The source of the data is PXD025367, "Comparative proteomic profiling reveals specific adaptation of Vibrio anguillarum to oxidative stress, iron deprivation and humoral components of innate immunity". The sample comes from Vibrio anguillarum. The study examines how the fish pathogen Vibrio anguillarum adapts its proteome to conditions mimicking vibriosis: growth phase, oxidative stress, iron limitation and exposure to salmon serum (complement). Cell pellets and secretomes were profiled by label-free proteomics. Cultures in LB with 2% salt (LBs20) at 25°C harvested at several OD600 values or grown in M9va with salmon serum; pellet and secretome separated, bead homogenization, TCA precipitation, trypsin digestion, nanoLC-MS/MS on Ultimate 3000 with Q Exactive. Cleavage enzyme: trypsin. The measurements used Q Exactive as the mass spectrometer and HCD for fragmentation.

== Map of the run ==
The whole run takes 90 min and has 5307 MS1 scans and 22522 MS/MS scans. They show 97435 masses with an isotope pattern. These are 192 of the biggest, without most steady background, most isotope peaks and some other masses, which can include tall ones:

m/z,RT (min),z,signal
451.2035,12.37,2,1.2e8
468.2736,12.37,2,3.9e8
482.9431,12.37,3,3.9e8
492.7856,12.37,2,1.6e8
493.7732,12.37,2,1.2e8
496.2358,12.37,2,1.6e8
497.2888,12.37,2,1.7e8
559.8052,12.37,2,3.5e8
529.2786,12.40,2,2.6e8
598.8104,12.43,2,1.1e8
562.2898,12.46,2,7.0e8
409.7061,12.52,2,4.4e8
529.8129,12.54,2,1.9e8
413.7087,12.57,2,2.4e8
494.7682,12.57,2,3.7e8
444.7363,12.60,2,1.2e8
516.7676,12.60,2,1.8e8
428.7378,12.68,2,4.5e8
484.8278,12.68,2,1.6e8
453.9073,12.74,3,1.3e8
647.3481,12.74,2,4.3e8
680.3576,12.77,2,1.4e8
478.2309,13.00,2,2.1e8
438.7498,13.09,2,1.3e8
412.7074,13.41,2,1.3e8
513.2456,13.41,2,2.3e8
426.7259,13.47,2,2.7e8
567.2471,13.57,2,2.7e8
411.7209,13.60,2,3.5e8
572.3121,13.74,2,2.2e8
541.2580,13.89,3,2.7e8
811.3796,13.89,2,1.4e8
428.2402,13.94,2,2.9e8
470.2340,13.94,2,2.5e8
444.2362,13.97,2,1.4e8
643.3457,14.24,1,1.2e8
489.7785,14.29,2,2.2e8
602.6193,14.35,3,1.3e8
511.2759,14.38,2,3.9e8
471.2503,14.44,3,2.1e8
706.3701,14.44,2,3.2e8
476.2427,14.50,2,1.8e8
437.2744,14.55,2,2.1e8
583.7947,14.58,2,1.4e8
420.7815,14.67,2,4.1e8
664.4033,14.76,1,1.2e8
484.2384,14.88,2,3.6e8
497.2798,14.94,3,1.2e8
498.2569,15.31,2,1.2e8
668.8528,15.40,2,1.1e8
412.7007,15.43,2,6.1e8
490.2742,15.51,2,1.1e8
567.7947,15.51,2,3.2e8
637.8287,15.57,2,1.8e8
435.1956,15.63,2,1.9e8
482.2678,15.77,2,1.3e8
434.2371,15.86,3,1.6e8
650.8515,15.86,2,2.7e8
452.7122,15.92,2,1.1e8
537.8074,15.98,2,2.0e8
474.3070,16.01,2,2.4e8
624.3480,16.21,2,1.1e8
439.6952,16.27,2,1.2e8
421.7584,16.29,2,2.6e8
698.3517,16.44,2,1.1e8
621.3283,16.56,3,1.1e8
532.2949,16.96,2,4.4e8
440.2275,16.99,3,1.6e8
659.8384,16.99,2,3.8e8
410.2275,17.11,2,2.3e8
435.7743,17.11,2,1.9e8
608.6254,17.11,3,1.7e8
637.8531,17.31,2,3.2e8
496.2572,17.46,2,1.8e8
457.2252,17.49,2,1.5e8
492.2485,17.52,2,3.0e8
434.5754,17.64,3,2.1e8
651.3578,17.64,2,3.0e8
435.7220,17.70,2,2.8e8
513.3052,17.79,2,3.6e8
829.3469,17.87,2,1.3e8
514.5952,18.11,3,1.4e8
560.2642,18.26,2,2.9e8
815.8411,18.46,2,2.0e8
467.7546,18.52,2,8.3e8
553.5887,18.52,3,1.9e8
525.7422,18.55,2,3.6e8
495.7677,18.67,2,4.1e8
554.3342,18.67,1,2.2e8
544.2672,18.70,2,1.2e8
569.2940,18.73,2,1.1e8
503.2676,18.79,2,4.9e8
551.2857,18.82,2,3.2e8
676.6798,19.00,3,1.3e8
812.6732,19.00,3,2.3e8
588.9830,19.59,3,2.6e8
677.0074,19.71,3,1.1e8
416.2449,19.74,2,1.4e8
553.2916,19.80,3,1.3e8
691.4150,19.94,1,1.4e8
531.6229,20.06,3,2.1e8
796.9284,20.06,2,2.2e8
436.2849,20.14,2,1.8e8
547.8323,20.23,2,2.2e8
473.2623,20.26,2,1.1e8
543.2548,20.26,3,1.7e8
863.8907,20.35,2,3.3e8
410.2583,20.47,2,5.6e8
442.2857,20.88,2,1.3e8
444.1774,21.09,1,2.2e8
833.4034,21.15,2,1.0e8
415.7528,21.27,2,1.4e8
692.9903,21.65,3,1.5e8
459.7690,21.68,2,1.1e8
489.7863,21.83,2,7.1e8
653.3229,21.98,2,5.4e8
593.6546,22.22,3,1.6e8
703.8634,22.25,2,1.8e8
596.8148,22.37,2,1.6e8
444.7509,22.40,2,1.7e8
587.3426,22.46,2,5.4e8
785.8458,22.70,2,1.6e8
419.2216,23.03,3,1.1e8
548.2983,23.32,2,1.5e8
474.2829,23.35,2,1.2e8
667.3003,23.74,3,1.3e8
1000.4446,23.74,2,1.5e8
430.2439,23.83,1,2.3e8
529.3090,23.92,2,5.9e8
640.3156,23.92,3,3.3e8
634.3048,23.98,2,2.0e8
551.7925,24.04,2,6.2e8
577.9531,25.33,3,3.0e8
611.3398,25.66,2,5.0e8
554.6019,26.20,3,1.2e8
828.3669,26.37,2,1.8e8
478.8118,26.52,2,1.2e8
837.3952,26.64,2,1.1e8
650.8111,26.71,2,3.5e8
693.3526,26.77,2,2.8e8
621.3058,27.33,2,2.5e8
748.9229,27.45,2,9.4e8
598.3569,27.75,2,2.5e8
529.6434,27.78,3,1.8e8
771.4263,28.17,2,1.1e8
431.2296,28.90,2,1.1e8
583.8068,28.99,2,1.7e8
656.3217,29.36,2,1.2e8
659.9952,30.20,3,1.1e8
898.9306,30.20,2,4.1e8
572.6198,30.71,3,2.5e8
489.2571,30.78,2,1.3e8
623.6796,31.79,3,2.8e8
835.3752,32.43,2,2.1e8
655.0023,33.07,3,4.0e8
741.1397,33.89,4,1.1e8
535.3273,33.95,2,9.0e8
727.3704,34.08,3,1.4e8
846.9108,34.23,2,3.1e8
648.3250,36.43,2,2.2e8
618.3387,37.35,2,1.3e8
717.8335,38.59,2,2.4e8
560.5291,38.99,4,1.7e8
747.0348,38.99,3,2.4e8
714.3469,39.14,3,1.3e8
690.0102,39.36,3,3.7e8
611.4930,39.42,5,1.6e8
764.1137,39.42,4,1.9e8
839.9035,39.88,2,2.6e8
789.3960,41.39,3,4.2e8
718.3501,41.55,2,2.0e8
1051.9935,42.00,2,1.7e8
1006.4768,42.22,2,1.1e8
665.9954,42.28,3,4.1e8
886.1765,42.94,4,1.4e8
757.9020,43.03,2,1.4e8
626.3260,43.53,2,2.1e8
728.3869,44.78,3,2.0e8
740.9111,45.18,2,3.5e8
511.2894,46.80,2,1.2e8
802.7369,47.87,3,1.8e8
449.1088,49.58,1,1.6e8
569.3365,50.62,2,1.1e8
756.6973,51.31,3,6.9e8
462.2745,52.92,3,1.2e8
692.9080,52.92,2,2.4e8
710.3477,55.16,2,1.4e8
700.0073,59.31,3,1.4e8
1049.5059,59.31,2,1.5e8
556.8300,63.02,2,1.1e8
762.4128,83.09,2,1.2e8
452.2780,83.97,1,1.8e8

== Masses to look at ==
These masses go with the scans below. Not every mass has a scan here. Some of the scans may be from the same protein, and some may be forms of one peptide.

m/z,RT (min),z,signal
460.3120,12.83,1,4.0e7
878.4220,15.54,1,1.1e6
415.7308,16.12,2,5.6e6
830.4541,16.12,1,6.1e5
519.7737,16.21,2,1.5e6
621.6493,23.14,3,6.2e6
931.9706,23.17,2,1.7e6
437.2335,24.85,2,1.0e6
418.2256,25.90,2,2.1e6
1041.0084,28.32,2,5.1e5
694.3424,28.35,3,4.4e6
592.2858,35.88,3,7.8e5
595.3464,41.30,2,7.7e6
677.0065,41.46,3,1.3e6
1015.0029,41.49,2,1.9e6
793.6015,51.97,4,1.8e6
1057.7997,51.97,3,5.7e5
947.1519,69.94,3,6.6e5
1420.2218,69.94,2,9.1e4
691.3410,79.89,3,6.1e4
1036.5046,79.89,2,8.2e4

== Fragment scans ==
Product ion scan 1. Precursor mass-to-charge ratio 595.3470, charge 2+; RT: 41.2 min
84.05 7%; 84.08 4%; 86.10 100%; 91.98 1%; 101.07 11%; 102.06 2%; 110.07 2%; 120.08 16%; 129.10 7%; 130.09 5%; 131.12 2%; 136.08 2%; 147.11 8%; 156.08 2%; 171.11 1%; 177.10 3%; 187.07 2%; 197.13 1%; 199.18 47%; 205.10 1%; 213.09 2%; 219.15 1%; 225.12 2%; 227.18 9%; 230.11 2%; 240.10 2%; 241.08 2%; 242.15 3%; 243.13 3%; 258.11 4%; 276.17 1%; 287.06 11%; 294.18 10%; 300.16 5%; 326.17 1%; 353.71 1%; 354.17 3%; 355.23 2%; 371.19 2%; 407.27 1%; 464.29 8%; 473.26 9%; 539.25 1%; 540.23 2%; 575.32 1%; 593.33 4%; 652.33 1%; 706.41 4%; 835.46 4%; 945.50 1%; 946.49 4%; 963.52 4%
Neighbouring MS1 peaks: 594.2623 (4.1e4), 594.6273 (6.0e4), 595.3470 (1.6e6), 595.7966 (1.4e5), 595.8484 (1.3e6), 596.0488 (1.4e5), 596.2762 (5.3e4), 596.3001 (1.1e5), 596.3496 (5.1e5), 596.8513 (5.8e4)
Candidate: IIQELEGLFK, 99%
Explained peaks:
147.11 → y1+
294.18 → y2+
407.27 → y3+
464.29 → y4+
593.33 → y5+
706.41 → y6+
353.71 → y6++
835.46 → y7+
963.52 → y8+
227.18 → b2+
355.23 → b3+
129.10 → y1-H2O+
130.09 → y1-NH3+
276.17 → y2-H2O+
575.32 → y5-H2O+
945.50 → y8-H2O+
946.49 → y8-NH3+
473.26 → y8-H2O++
199.18 → a2+
171.11 → int(GL)
187.07 → int(EG)
225.12 → int(EL-H2O)
230.11 → int(QE-CO)
240.10 → int(QE-H2O)
242.15 → int(IQ)
243.13 → int(EL)
258.11 → int(QE)
300.16 → int(LEG)
371.19 → int(IQE)
84.05 → imm(E-H2O)
84.08 → imm(K-NH3)
86.10 → imm(L/I)
101.07 → imm(Q)
102.06 → imm(E)
120.08 → imm(F)

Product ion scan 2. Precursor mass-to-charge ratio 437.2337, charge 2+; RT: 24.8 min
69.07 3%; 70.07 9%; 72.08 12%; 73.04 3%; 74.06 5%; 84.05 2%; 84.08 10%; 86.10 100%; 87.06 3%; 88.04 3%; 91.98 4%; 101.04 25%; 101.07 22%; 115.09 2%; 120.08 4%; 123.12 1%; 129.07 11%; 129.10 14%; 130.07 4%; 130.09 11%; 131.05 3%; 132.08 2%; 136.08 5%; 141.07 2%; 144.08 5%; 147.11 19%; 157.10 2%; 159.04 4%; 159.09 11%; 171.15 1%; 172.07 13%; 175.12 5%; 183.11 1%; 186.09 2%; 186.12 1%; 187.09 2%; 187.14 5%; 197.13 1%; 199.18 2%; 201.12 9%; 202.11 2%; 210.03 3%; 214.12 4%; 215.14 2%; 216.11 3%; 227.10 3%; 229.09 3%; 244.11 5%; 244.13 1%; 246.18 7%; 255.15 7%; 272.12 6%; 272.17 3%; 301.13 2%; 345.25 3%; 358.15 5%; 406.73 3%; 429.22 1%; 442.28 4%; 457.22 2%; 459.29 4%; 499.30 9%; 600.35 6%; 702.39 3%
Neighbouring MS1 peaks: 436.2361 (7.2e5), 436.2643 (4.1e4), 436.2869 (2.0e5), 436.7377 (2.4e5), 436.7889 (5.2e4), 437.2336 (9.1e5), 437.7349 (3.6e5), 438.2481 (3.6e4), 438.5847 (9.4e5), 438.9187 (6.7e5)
Candidate: [Carbamyl]-GAGWNVVK, 85%
Explained peaks:
147.11 → y1+
246.18 → y2+
345.25 → y3+
459.29 → y4+
702.39 → y6+
101.04 → b1+
172.07 → b2+
229.09 → b3+
129.10 → y1-H2O+
130.09 → y1-NH3+
73.04 → a1+
144.08 → a2+
358.15 → int(GWN)
457.22 → int(GWNV)
72.08 → imm(V)
84.08 → imm(K-NH3)
87.06 → imm(N)
159.09 → imm(W)

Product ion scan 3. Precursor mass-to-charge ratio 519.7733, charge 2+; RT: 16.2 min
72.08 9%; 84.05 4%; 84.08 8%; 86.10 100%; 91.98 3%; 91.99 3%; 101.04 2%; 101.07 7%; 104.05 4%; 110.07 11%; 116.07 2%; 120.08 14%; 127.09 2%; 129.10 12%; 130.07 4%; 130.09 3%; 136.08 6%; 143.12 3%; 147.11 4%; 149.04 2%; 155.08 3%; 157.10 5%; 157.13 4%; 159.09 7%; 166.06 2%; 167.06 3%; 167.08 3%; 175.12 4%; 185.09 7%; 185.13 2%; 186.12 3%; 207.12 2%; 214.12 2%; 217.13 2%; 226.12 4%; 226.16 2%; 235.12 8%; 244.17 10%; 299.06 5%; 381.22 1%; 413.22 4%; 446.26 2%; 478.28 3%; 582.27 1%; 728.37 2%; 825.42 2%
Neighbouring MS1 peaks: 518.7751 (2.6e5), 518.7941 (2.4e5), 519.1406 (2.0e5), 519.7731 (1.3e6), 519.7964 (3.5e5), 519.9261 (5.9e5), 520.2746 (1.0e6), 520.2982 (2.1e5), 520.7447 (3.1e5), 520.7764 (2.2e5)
Candidate: [Carbamyl]-GIPSYPHPK, 70%
Explained peaks:
147.11 → y1+
244.17 → y2+
381.22 → y3+
478.28 → y4+
728.37 → y6+
825.42 → y7+
413.22 → y7++
101.04 → b1+
214.12 → b2+
129.10 → y1-H2O+
130.09 → y1-NH3+
226.16 → y2-H2O+
186.12 → a2+
157.10 → int(PS-CO)
167.08 → int(PS-H2O)
185.09 → int(PS)
207.12 → int(PH-CO)
235.12 → int(PH)
582.27 → int(PSYPH)
84.08 → imm(K-NH3)
86.10 → imm(L/I)
110.07 → imm(H)
136.08 → imm(Y)

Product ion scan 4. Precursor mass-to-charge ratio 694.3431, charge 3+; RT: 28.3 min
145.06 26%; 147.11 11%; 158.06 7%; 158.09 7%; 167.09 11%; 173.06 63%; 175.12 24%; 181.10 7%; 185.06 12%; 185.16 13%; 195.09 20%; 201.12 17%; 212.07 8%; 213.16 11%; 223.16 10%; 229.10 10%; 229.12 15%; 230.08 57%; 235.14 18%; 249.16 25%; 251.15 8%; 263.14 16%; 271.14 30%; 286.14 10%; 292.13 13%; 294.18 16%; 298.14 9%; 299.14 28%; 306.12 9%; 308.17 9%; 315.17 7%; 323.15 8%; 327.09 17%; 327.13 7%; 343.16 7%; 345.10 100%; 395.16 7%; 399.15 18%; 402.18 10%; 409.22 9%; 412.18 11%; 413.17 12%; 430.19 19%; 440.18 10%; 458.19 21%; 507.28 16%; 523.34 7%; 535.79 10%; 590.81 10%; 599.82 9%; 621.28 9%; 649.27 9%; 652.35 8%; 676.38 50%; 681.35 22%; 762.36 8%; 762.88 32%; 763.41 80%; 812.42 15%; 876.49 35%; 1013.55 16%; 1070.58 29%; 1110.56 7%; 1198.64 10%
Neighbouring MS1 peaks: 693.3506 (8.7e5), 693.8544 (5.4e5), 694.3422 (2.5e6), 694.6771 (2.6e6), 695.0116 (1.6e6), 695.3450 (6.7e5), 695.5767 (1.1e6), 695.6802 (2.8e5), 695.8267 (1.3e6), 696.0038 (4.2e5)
Candidate: DGGDLVYYQGHISPGIYAR, 99%
Explained peaks:
175.12 → y1+
409.22 → y3+
676.38 → y6+
763.41 → y7+
876.49 → y8+
1013.55 → y9+
507.28 → y9++
1070.58 → y10+
535.79 → y10++
1198.64 → y11+
599.82 → y11++
681.35 → y12++
762.88 → y13++
812.42 → y14++
173.06 → b2+
230.08 → b3+
345.10 → b4+
458.19 → b5+
158.09 → y1-NH3+
590.81 → y11-H2O++
212.07 → b3-H2O+
327.09 → b4-H2O+
440.18 → b5-H2O+
145.06 → a2+
430.19 → a5+
167.09 → int(GH-CO)
185.16 → int(LV-CO)
195.09 → int(GH)
201.12 → int(IS)
213.16 → int(LV)
223.16 → int(HI-CO)
229.12 → int(DL)
235.14 → int(VY-CO)
251.15 → int(HI)
263.14 → int(VY)
286.14 → int(GDL)
292.13 → int(YQ)
299.14 → int(YY-CO)
308.17 → int(GHI)
323.15 → int(QGH)
327.13 → int(YY)
343.16 → int(GGDL)

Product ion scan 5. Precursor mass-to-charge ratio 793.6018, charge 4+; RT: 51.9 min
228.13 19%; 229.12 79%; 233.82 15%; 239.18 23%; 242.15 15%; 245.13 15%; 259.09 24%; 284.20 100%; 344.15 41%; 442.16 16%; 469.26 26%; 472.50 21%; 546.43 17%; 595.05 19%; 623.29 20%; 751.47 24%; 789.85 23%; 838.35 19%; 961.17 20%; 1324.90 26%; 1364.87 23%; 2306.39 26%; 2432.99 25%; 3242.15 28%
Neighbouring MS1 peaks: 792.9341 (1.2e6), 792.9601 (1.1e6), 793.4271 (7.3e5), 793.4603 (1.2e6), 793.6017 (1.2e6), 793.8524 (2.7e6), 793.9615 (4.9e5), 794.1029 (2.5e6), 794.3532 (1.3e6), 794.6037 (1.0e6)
Candidate: DLDLGGHMASFQSSASFYETC[Carbamidomethyl]FNHFFR, 60%
Explained peaks:
469.26 → y3+
229.12 → b2+
344.15 → b3+
228.13 → int(LGG)

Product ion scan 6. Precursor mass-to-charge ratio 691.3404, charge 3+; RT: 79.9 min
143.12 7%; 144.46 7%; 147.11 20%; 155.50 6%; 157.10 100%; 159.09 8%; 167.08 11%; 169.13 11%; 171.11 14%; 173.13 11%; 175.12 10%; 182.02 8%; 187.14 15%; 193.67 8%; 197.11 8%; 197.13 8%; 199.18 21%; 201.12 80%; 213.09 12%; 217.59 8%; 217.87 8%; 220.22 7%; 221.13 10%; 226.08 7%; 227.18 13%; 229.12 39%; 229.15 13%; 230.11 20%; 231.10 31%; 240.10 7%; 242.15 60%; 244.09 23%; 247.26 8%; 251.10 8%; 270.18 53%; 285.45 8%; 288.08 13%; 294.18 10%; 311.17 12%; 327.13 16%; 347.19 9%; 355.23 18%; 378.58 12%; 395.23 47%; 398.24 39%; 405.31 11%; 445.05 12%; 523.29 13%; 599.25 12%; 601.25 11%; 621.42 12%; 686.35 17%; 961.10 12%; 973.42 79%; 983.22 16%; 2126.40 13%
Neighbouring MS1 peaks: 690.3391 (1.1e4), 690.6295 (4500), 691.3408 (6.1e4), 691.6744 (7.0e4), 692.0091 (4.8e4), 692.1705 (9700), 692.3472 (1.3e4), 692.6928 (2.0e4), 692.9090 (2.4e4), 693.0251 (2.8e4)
Candidate: [Carbamyl]-LLQLMNETIDGDYQTFK, 90%
Explained peaks:
147.11 → y1+
294.18 → y2+
395.23 → y3+
523.29 → y4+
686.35 → y5+
973.42 → y8+
157.10 → b1+
270.18 → b2+
398.24 → b3+
288.08 → int(DGD)
355.23 → int(LQL)

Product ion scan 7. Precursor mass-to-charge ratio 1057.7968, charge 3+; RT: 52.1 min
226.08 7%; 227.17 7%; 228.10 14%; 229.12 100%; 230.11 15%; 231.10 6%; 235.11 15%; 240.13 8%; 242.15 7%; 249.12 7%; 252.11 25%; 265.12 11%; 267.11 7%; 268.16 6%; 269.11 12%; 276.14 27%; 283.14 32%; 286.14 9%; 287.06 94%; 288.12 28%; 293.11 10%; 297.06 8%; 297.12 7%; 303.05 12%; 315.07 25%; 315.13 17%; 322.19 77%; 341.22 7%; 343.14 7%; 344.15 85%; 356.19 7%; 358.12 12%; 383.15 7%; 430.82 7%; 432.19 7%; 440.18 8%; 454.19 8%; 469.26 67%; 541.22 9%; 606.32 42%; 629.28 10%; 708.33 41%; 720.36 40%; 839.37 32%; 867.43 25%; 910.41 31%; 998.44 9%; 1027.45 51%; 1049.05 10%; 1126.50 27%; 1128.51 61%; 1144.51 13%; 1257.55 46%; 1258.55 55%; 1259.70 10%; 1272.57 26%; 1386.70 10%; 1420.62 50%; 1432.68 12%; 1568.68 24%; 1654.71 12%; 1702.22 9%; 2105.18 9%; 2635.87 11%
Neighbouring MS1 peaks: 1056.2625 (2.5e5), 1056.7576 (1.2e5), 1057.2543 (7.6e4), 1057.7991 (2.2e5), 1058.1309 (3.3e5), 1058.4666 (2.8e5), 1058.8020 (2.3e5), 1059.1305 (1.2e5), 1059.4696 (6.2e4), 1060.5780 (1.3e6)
Candidate: DLDLGGHMASFQSSASFYETC[Carbamidomethyl]FNHFFR, 99%
Explained peaks:
322.19 → y2+
469.26 → y3+
606.32 → y4+
720.36 → y5+
867.43 → y6+
1027.45 → y7+
1128.51 → y8+
1257.55 → y9+
629.28 → y9++
1420.62 → y10+
1654.71 → y12+
229.12 → b2+
344.15 → b3+
708.33 → b7+
839.37 → b8+
910.41 → b9+
1144.51 → b11+
1272.57 → b12+
1126.50 → b11-H2O+
231.10 → int(ET)
235.11 → int(SF)
252.11 → int(NH)
265.12 → int(YE-CO)
269.11 → int(HM)
276.14 → int(FQ)
286.14 → int(DLG)
293.11 → int(YE)
383.15 → int(GGHM)
440.18 → int(FYE)
1258.55 → y9+ M+1

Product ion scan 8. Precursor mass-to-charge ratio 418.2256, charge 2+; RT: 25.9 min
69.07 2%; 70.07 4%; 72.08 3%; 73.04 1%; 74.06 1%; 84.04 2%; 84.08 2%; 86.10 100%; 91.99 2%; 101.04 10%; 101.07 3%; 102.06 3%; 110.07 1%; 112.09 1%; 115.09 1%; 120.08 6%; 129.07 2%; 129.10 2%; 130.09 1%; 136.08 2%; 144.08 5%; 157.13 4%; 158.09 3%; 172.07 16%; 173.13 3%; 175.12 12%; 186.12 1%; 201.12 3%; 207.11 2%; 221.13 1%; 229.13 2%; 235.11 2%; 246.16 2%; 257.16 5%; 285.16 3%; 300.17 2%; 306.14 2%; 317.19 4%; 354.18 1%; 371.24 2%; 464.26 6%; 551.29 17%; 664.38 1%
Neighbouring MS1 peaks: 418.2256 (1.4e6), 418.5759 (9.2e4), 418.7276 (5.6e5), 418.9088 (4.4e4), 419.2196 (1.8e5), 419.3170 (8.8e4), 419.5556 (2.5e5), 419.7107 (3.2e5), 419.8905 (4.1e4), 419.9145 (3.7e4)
Candidate: [Carbamyl]-GAISFAAR, 85%
Explained peaks:
175.12 → y1+
246.16 → y2+
317.19 → y3+
464.26 → y4+
551.29 → y5+
664.38 → y6+
101.04 → b1+
172.07 → b2+
285.16 → b3+
158.09 → y1-NH3+
229.13 → y2-NH3+
300.17 → y3-NH3+
354.18 → b4-H2O+
73.04 → a1+
144.08 → a2+
257.16 → a3+
173.13 → int(IS-CO)
201.12 → int(IS)
207.11 → int(SF-CO)
235.11 → int(SF)
306.14 → int(SFA)
86.10 → imm(L/I)
112.09 → imm(R-NH3)
120.08 → imm(F)

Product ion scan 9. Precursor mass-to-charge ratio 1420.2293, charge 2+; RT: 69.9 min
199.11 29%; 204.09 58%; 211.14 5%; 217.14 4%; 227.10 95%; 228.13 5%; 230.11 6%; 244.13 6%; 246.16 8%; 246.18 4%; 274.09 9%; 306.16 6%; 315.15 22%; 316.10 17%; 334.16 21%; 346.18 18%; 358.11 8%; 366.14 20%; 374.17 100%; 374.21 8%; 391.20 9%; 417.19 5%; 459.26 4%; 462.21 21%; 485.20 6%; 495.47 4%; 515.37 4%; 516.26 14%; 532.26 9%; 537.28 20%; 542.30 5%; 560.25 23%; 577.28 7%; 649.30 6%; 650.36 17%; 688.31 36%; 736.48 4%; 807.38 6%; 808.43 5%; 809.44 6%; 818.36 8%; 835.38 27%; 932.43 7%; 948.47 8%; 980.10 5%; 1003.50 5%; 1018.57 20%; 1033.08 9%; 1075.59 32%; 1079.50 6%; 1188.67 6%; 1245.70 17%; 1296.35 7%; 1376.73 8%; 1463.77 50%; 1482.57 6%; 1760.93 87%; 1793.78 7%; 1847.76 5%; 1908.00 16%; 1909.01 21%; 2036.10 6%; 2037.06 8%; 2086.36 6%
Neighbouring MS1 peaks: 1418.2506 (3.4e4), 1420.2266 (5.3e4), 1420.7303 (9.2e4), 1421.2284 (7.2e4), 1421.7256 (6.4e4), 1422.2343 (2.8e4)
Candidate: LMPEFWQFPTVSMGLGPISAIYQAR, 98%
Explained peaks:
246.16 → y2+
374.21 → y3+
537.28 → y4+
650.36 → y5+
808.43 → y7+
1018.57 → y9+
1075.59 → y10+
1188.67 → y11+
1245.70 → y12+
1376.73 → y13+
1463.77 → y14+
1760.93 → y17+
1908.00 → y18+
932.43 → b7+
1079.50 → b8+
217.14 → a2+
228.13 → int(GLG)
346.18 → int(FPT)
374.17 → int(PEF)
462.21 → int(FWQ)
560.25 → int(PEFW)
688.31 → int(PEFWQ)
835.38 → int(PEFWQF)
1909.01 → y18+ M+1

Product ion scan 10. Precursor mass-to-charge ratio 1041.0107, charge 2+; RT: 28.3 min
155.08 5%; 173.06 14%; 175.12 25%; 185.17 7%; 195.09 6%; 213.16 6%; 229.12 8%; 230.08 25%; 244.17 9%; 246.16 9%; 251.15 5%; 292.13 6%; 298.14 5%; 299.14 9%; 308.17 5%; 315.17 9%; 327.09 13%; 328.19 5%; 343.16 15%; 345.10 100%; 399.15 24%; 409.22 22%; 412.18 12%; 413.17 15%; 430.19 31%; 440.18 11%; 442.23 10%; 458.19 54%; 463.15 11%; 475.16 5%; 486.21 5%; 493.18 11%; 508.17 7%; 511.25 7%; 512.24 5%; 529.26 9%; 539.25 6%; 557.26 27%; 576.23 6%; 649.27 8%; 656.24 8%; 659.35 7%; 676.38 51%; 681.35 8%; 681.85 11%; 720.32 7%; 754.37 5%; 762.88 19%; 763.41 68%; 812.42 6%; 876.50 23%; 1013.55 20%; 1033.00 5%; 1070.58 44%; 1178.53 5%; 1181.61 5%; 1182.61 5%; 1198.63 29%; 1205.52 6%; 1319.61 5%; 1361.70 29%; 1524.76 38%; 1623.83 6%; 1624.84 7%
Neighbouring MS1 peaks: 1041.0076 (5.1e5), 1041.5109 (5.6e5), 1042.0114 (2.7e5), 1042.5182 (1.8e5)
Same neutral mass as scan 4, at another charge and at about the same time. Recurring here: scan 4's y7+, y8+, y9+, y10+, y11+, y12++, y13++ and y14++.
Candidate: DGGDLVYYQGHISPGIYAR, 99%
Explained peaks:
175.12 → y1+
246.16 → y2+
409.22 → y3+
676.38 → y6+
763.41 → y7+
876.50 → y8+
1013.55 → y9+
1070.58 → y10+
1198.63 → y11+
1361.70 → y12+
681.35 → y12++
1524.76 → y13+
762.88 → y13++
1623.83 → y14+
812.42 → y14++
173.06 → b2+
230.08 → b3+
345.10 → b4+
458.19 → b5+
557.26 → b6+
720.32 → b7+
1205.52 → b11+
659.35 → y6-NH3+
1181.61 → y11-NH3+
754.37 → y13-NH3++
327.09 → b4-H2O+
440.18 → b5-H2O+
539.25 → b6-H2O+
430.19 → a5+
529.26 → a6+
155.08 → int(PG)
185.17 → int(LV-CO)
195.09 → int(GH)
213.16 → int(LV)
229.12 → int(DL)
251.15 → int(HI)
292.13 → int(YQ)
308.17 → int(GHI)
328.19 → int(DLV)
343.16 → int(GGDL)
486.21 → int(YQGH)
681.85 → y12++ M+1
1182.61 → y11-NH3+ M+1
1624.84 → y14+ M+1

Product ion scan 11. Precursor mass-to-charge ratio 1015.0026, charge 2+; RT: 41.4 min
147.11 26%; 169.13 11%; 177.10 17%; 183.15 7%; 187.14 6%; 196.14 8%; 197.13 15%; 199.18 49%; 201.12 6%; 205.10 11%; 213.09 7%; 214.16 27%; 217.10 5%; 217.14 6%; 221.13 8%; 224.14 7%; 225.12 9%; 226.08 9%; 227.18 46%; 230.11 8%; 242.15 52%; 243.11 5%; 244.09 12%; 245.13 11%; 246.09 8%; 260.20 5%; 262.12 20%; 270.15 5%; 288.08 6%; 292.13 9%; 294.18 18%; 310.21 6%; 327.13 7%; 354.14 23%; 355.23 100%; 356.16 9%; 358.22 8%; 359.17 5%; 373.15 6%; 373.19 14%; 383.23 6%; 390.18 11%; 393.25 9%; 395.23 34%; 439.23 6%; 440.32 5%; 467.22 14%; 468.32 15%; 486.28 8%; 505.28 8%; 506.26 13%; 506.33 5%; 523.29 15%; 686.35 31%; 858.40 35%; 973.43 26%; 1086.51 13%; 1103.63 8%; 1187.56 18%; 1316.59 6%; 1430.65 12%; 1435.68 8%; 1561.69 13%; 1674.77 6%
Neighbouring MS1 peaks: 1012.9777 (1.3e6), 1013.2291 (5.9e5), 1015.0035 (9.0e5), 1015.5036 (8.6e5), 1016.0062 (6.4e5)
Against scan 6, the neutral mass is about 43.01 Da lighter. Recurring here: that scan's y1+, y2+, y3+, y4+, y5+ and y8+. Shifted by that mass: that scan's b2+ to 227.18, b3+ to 355.23.
Candidate: LLQLMNETIDGDYQTFK, 99%
Explained peaks:
147.11 → y1+
294.18 → y2+
395.23 → y3+
523.29 → y4+
686.35 → y5+
858.40 → y7+
973.43 → y8+
1086.51 → y9+
1187.56 → y10+
1316.59 → y11+
1430.65 → y12+
1561.69 → y13+
1674.77 → y14+
227.18 → b2+
355.23 → b3+
468.32 → b4+
505.28 → y4-H2O+
506.26 → y4-NH3+
199.18 → a2+
440.32 → a4+
214.16 → int(LQ-CO)
217.14 → int(LM-CO)
226.08 → int(NE-H2O)
230.11 → int(QT)
242.15 → int(LQ)
244.09 → int(NE)
245.13 → int(LM)
246.09 → int(MN)
288.08 → int(DGD)
292.13 → int(YQ)
359.17 → int(LMN)
373.19 → int(QLM)
486.28 → int(LQLM)

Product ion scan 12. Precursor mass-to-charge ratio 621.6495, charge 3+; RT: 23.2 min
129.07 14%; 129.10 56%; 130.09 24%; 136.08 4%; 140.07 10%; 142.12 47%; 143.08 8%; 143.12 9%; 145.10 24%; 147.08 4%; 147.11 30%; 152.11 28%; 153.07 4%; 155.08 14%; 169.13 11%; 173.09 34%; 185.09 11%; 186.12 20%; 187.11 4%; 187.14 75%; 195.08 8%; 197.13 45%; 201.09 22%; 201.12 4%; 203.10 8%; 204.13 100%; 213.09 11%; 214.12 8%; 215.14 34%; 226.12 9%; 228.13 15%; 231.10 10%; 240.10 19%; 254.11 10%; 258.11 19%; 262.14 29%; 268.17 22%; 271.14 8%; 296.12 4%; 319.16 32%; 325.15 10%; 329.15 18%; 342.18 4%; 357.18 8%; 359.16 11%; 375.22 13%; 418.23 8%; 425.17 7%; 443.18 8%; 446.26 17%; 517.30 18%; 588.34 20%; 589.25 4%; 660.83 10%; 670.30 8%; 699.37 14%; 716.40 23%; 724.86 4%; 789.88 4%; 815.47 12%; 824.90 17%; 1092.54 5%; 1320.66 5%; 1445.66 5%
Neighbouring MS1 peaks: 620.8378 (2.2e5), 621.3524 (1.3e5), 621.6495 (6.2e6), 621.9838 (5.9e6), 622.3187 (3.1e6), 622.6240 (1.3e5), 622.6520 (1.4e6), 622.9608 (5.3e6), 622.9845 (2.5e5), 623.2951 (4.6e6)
Candidate: LTAEQLDNFRQEVDGK, 99%
Explained peaks:
147.11 → y1+
204.13 → y2+
319.16 → y3+
418.23 → y4+
1092.54 → y9+
1320.66 → y11+
660.83 → y11++
724.86 → y12++
824.90 → y14++
215.14 → b2+
129.10 → y1-H2O+
130.09 → y1-NH3+
186.12 → y2-H2O+
187.11 → y2-NH3+
197.13 → b2-H2O+
268.17 → b3-H2O+
187.14 → a2+
329.15 → int(AEQ)
357.18 → int(QLD)

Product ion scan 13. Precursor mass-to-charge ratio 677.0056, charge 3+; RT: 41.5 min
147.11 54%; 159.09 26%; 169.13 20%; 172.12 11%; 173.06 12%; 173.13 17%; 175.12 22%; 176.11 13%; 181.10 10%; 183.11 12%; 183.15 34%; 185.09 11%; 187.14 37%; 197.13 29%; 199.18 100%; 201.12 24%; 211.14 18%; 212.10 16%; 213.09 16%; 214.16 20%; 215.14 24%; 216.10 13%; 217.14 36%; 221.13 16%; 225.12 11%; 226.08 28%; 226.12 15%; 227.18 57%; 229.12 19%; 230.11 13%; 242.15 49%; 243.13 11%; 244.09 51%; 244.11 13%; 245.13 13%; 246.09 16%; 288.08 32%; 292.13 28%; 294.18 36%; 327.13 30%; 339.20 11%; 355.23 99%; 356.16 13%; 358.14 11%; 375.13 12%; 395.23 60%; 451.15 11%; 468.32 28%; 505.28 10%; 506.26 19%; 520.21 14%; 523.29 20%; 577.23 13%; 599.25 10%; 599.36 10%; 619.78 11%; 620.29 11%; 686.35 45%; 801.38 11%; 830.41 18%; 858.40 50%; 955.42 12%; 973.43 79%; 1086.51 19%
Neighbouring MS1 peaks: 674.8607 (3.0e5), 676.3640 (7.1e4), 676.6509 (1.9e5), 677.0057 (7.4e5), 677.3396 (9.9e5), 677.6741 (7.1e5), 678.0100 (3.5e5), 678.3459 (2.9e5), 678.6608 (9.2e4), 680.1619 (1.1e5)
The same neutral mass as scan 11, at another charge and at about the same time. Shared peaks include that scan's y1+, y2+, y3+, y4+, y5+, y7+, y8+ and y9+.
Candidate: LLQLMNETIDGDYQTFK, 99%
Explained peaks:
147.11 → y1+
294.18 → y2+
395.23 → y3+
523.29 → y4+
686.35 → y5+
801.38 → y6+
858.40 → y7+
973.43 → y8+
1086.51 → y9+
227.18 → b2+
355.23 → b3+
468.32 → b4+
599.36 → b5+
505.28 → y4-H2O+
506.26 → y4-NH3+
955.42 → y8-H2O+
199.18 → a2+
173.06 → int(DG)
187.14 → int(TI-CO)
197.13 → int(TI-H2O)
201.12 → int(ID-CO)
212.10 → int(QT-H2O)
214.16 → int(LQ-CO)
215.14 → int(TI)
216.10 → int(NE-CO)
217.14 → int(LM-CO)
226.08 → int(NE-H2O)
229.12 → int(ID)
230.11 → int(QT)
242.15 → int(LQ)
244.09 → int(NE)
245.13 → int(LM)
246.09 → int(MN)
288.08 → int(DGD)
292.13 → int(YQ)
375.13 → int(MNE)
451.15 → int(DGDY)

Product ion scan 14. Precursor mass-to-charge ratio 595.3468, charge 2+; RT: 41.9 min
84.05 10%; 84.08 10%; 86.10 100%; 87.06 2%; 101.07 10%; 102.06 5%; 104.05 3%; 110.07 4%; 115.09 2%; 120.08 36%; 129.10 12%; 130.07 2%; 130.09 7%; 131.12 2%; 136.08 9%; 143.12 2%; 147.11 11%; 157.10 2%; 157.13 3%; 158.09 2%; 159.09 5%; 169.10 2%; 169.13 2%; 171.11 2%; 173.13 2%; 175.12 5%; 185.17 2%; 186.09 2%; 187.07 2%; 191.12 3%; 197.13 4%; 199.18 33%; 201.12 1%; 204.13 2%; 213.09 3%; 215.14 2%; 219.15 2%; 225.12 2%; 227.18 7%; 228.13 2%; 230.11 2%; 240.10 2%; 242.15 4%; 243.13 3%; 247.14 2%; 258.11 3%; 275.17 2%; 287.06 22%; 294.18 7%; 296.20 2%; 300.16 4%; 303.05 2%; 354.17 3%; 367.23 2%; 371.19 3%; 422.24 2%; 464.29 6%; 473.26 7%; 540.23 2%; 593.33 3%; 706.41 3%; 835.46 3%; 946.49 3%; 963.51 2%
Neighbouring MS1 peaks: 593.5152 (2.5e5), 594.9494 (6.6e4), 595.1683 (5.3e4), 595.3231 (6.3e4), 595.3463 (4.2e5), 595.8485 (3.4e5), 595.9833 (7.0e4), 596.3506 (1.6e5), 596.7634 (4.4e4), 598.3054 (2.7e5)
The same precursor as scan 1. Recurring here: scan 1's b2+, y1+, y2+, y4+, y5+, y6+, y7+ and y8+.
Candidate: IIQELEGLFK, 99%
Explained peaks:
147.11 → y1+
294.18 → y2+
464.29 → y4+
593.33 → y5+
706.41 → y6+
835.46 → y7+
963.51 → y8+
227.18 → b2+
129.10 → y1-H2O+
130.09 → y1-NH3+
946.49 → y8-NH3+
473.26 → y8-H2O++
199.18 → a2+
143.12 → int(GL-CO)
171.11 → int(GL)
187.07 → int(EG)
215.14 → int(EL-CO)
225.12 → int(EL-H2O)
230.11 → int(QE-CO)
240.10 → int(QE-H2O)
242.15 → int(IQ)
243.13 → int(EL)
258.11 → int(QE)
300.16 → int(LEG)
371.19 → int(IQE)
84.05 → imm(E-H2O)
84.08 → imm(K-NH3)
86.10 → imm(L/I)
101.07 → imm(Q)
102.06 → imm(E)
120.08 → imm(F)

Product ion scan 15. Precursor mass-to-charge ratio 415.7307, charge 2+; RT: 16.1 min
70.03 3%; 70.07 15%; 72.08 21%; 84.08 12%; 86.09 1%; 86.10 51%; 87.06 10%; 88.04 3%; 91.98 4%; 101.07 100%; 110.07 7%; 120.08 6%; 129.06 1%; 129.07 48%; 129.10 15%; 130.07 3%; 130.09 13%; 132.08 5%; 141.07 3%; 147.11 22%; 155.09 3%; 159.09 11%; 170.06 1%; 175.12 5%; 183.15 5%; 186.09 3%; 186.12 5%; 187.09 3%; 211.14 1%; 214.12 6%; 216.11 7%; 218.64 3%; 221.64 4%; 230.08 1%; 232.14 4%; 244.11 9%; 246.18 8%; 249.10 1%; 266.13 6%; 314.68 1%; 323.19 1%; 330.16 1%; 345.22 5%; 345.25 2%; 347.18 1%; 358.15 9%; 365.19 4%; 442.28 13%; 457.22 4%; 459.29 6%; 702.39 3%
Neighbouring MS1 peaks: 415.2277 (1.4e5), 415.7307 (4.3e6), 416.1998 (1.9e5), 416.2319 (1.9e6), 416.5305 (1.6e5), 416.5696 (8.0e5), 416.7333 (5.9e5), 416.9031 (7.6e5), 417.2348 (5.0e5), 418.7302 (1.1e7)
Against scan 2, this peptide measures about 43.01 Da lighter. Shared peaks include that scan's y1+, y2+, y3+, y4+ and y6+. Shifted by that mass: that scan's b2+ to 129.07, b3+ to 186.09.
Candidate: GAGWNVVK, 99%
Explained peaks:
147.11 → y1+
246.18 → y2+
345.25 → y3+
459.29 → y4+
323.19 → y5++
702.39 → y6+
129.07 → b2+
186.09 → b3+
129.10 → y1-H2O+
130.09 → y1-NH3+
314.68 → y5-NH3++
101.07 → a2+
186.12 → int(NV-CO)
214.12 → int(NV)
216.11 → int(GW-CO)
244.11 → int(GW)
358.15 → int(GWN)
457.22 → int(GWNV)
72.08 → imm(V)
84.08 → imm(K-NH3)
87.06 → imm(N)
159.09 → imm(W)

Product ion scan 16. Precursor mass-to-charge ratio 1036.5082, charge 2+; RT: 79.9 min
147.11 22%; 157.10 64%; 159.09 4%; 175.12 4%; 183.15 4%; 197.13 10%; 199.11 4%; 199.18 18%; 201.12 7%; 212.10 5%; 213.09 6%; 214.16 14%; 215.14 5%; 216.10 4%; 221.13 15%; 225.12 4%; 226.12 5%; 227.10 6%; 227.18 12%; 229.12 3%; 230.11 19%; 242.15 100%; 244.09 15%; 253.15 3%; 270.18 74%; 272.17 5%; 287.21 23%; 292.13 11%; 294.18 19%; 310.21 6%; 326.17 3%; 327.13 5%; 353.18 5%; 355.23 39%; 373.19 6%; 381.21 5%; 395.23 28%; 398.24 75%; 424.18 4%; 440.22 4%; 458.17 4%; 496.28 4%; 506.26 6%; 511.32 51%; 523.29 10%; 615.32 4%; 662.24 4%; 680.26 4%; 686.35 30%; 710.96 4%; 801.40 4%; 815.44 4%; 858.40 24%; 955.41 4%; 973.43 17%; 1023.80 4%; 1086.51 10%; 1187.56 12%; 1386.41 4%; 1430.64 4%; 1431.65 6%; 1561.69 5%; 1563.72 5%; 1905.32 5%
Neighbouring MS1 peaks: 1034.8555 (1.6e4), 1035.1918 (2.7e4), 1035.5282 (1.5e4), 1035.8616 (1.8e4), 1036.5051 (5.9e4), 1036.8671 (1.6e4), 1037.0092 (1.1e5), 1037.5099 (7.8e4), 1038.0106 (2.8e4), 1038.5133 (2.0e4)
The same neutral mass as scan 6, at another charge and at about the same time. Recurring here: that scan's b2+, b3+, y1+, y2+, y3+, y4+, y5+ and y8+.
Candidate: [Carbamyl]-LLQLMNETIDGDYQTFK, 90%
Explained peaks:
147.11 → y1+
294.18 → y2+
395.23 → y3+
523.29 → y4+
686.35 → y5+
858.40 → y7+
973.43 → y8+
1086.51 → y9+
1187.56 → y10+
1430.64 → y12+
1561.69 → y13+
157.10 → b1+
270.18 → b2+
398.24 → b3+
511.32 → b4+
506.26 → y4-NH3+
955.41 → y8-H2O+
381.21 → b3-NH3+
197.13 → int(TI-H2O)
201.12 → int(ID-CO)
212.10 → int(QT-H2O)
214.16 → int(LQ-CO)
215.14 → int(TI)
216.10 → int(NE-CO)
229.12 → int(ID)
230.11 → int(QT)
242.15 → int(LQ)
244.09 → int(NE)
292.13 → int(YQ)
355.23 → int(LQL)
373.19 → int(QLM)
1431.65 → y12+ M+1

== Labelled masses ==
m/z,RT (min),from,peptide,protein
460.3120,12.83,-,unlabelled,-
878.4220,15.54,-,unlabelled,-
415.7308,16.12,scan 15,GAGWNVVK,aceE
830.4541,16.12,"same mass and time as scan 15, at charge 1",GAGWNVVK,aceE
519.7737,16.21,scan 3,[Carbamyl]-GIPSYPHPK (uncertain),"aceE, if the peptide is right"
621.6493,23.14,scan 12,LTAEQLDNFRQEVDGK,aceE
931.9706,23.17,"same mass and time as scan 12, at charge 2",LTAEQLDNFRQEVDGK,aceE
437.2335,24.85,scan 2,[Carbamyl]-GAGWNVVK,aceE
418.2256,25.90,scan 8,[Carbamyl]-GAISFAAR,aceE
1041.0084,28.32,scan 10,DGGDLVYYQGHISPGIYAR,aceE
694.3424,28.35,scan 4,DGGDLVYYQGHISPGIYAR,aceE
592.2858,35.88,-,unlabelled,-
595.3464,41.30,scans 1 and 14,IIQELEGLFK,aceE
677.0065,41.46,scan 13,LLQLMNETIDGDYQTFK,aceE
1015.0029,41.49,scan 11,LLQLMNETIDGDYQTFK,aceE
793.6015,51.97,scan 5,DLDLGGHMASFQSSASFYETC[Carbamidomethyl]FNHFFR (uncertain),"aceE, if the peptide is right"
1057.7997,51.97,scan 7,DLDLGGHMASFQSSASFYETC[Carbamidomethyl]FNHFFR,aceE
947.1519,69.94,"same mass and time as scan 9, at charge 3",LMPEFWQFPTVSMGLGPISAIYQAR,aceE
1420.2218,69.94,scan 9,LMPEFWQFPTVSMGLGPISAIYQAR,aceE
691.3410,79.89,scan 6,[Carbamyl]-LLQLMNETIDGDYQTFK,aceE
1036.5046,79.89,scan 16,[Carbamyl]-LLQLMNETIDGDYQTFK,aceE

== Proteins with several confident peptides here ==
- Scans 1, 2, 4, 6, 7, 8, 9, 10, 11, 12, 13, 14, 15 and 16: 8 peptides of Pyruvate dehydrogenase E1 component (aceE, A0A289G9Q7). These scans cover residues 99-125, 131-149, 156-171, 181-205, 239-246, 273-290 and 309-325 of its 891 residues. Scans 3 and 5 may belong here too.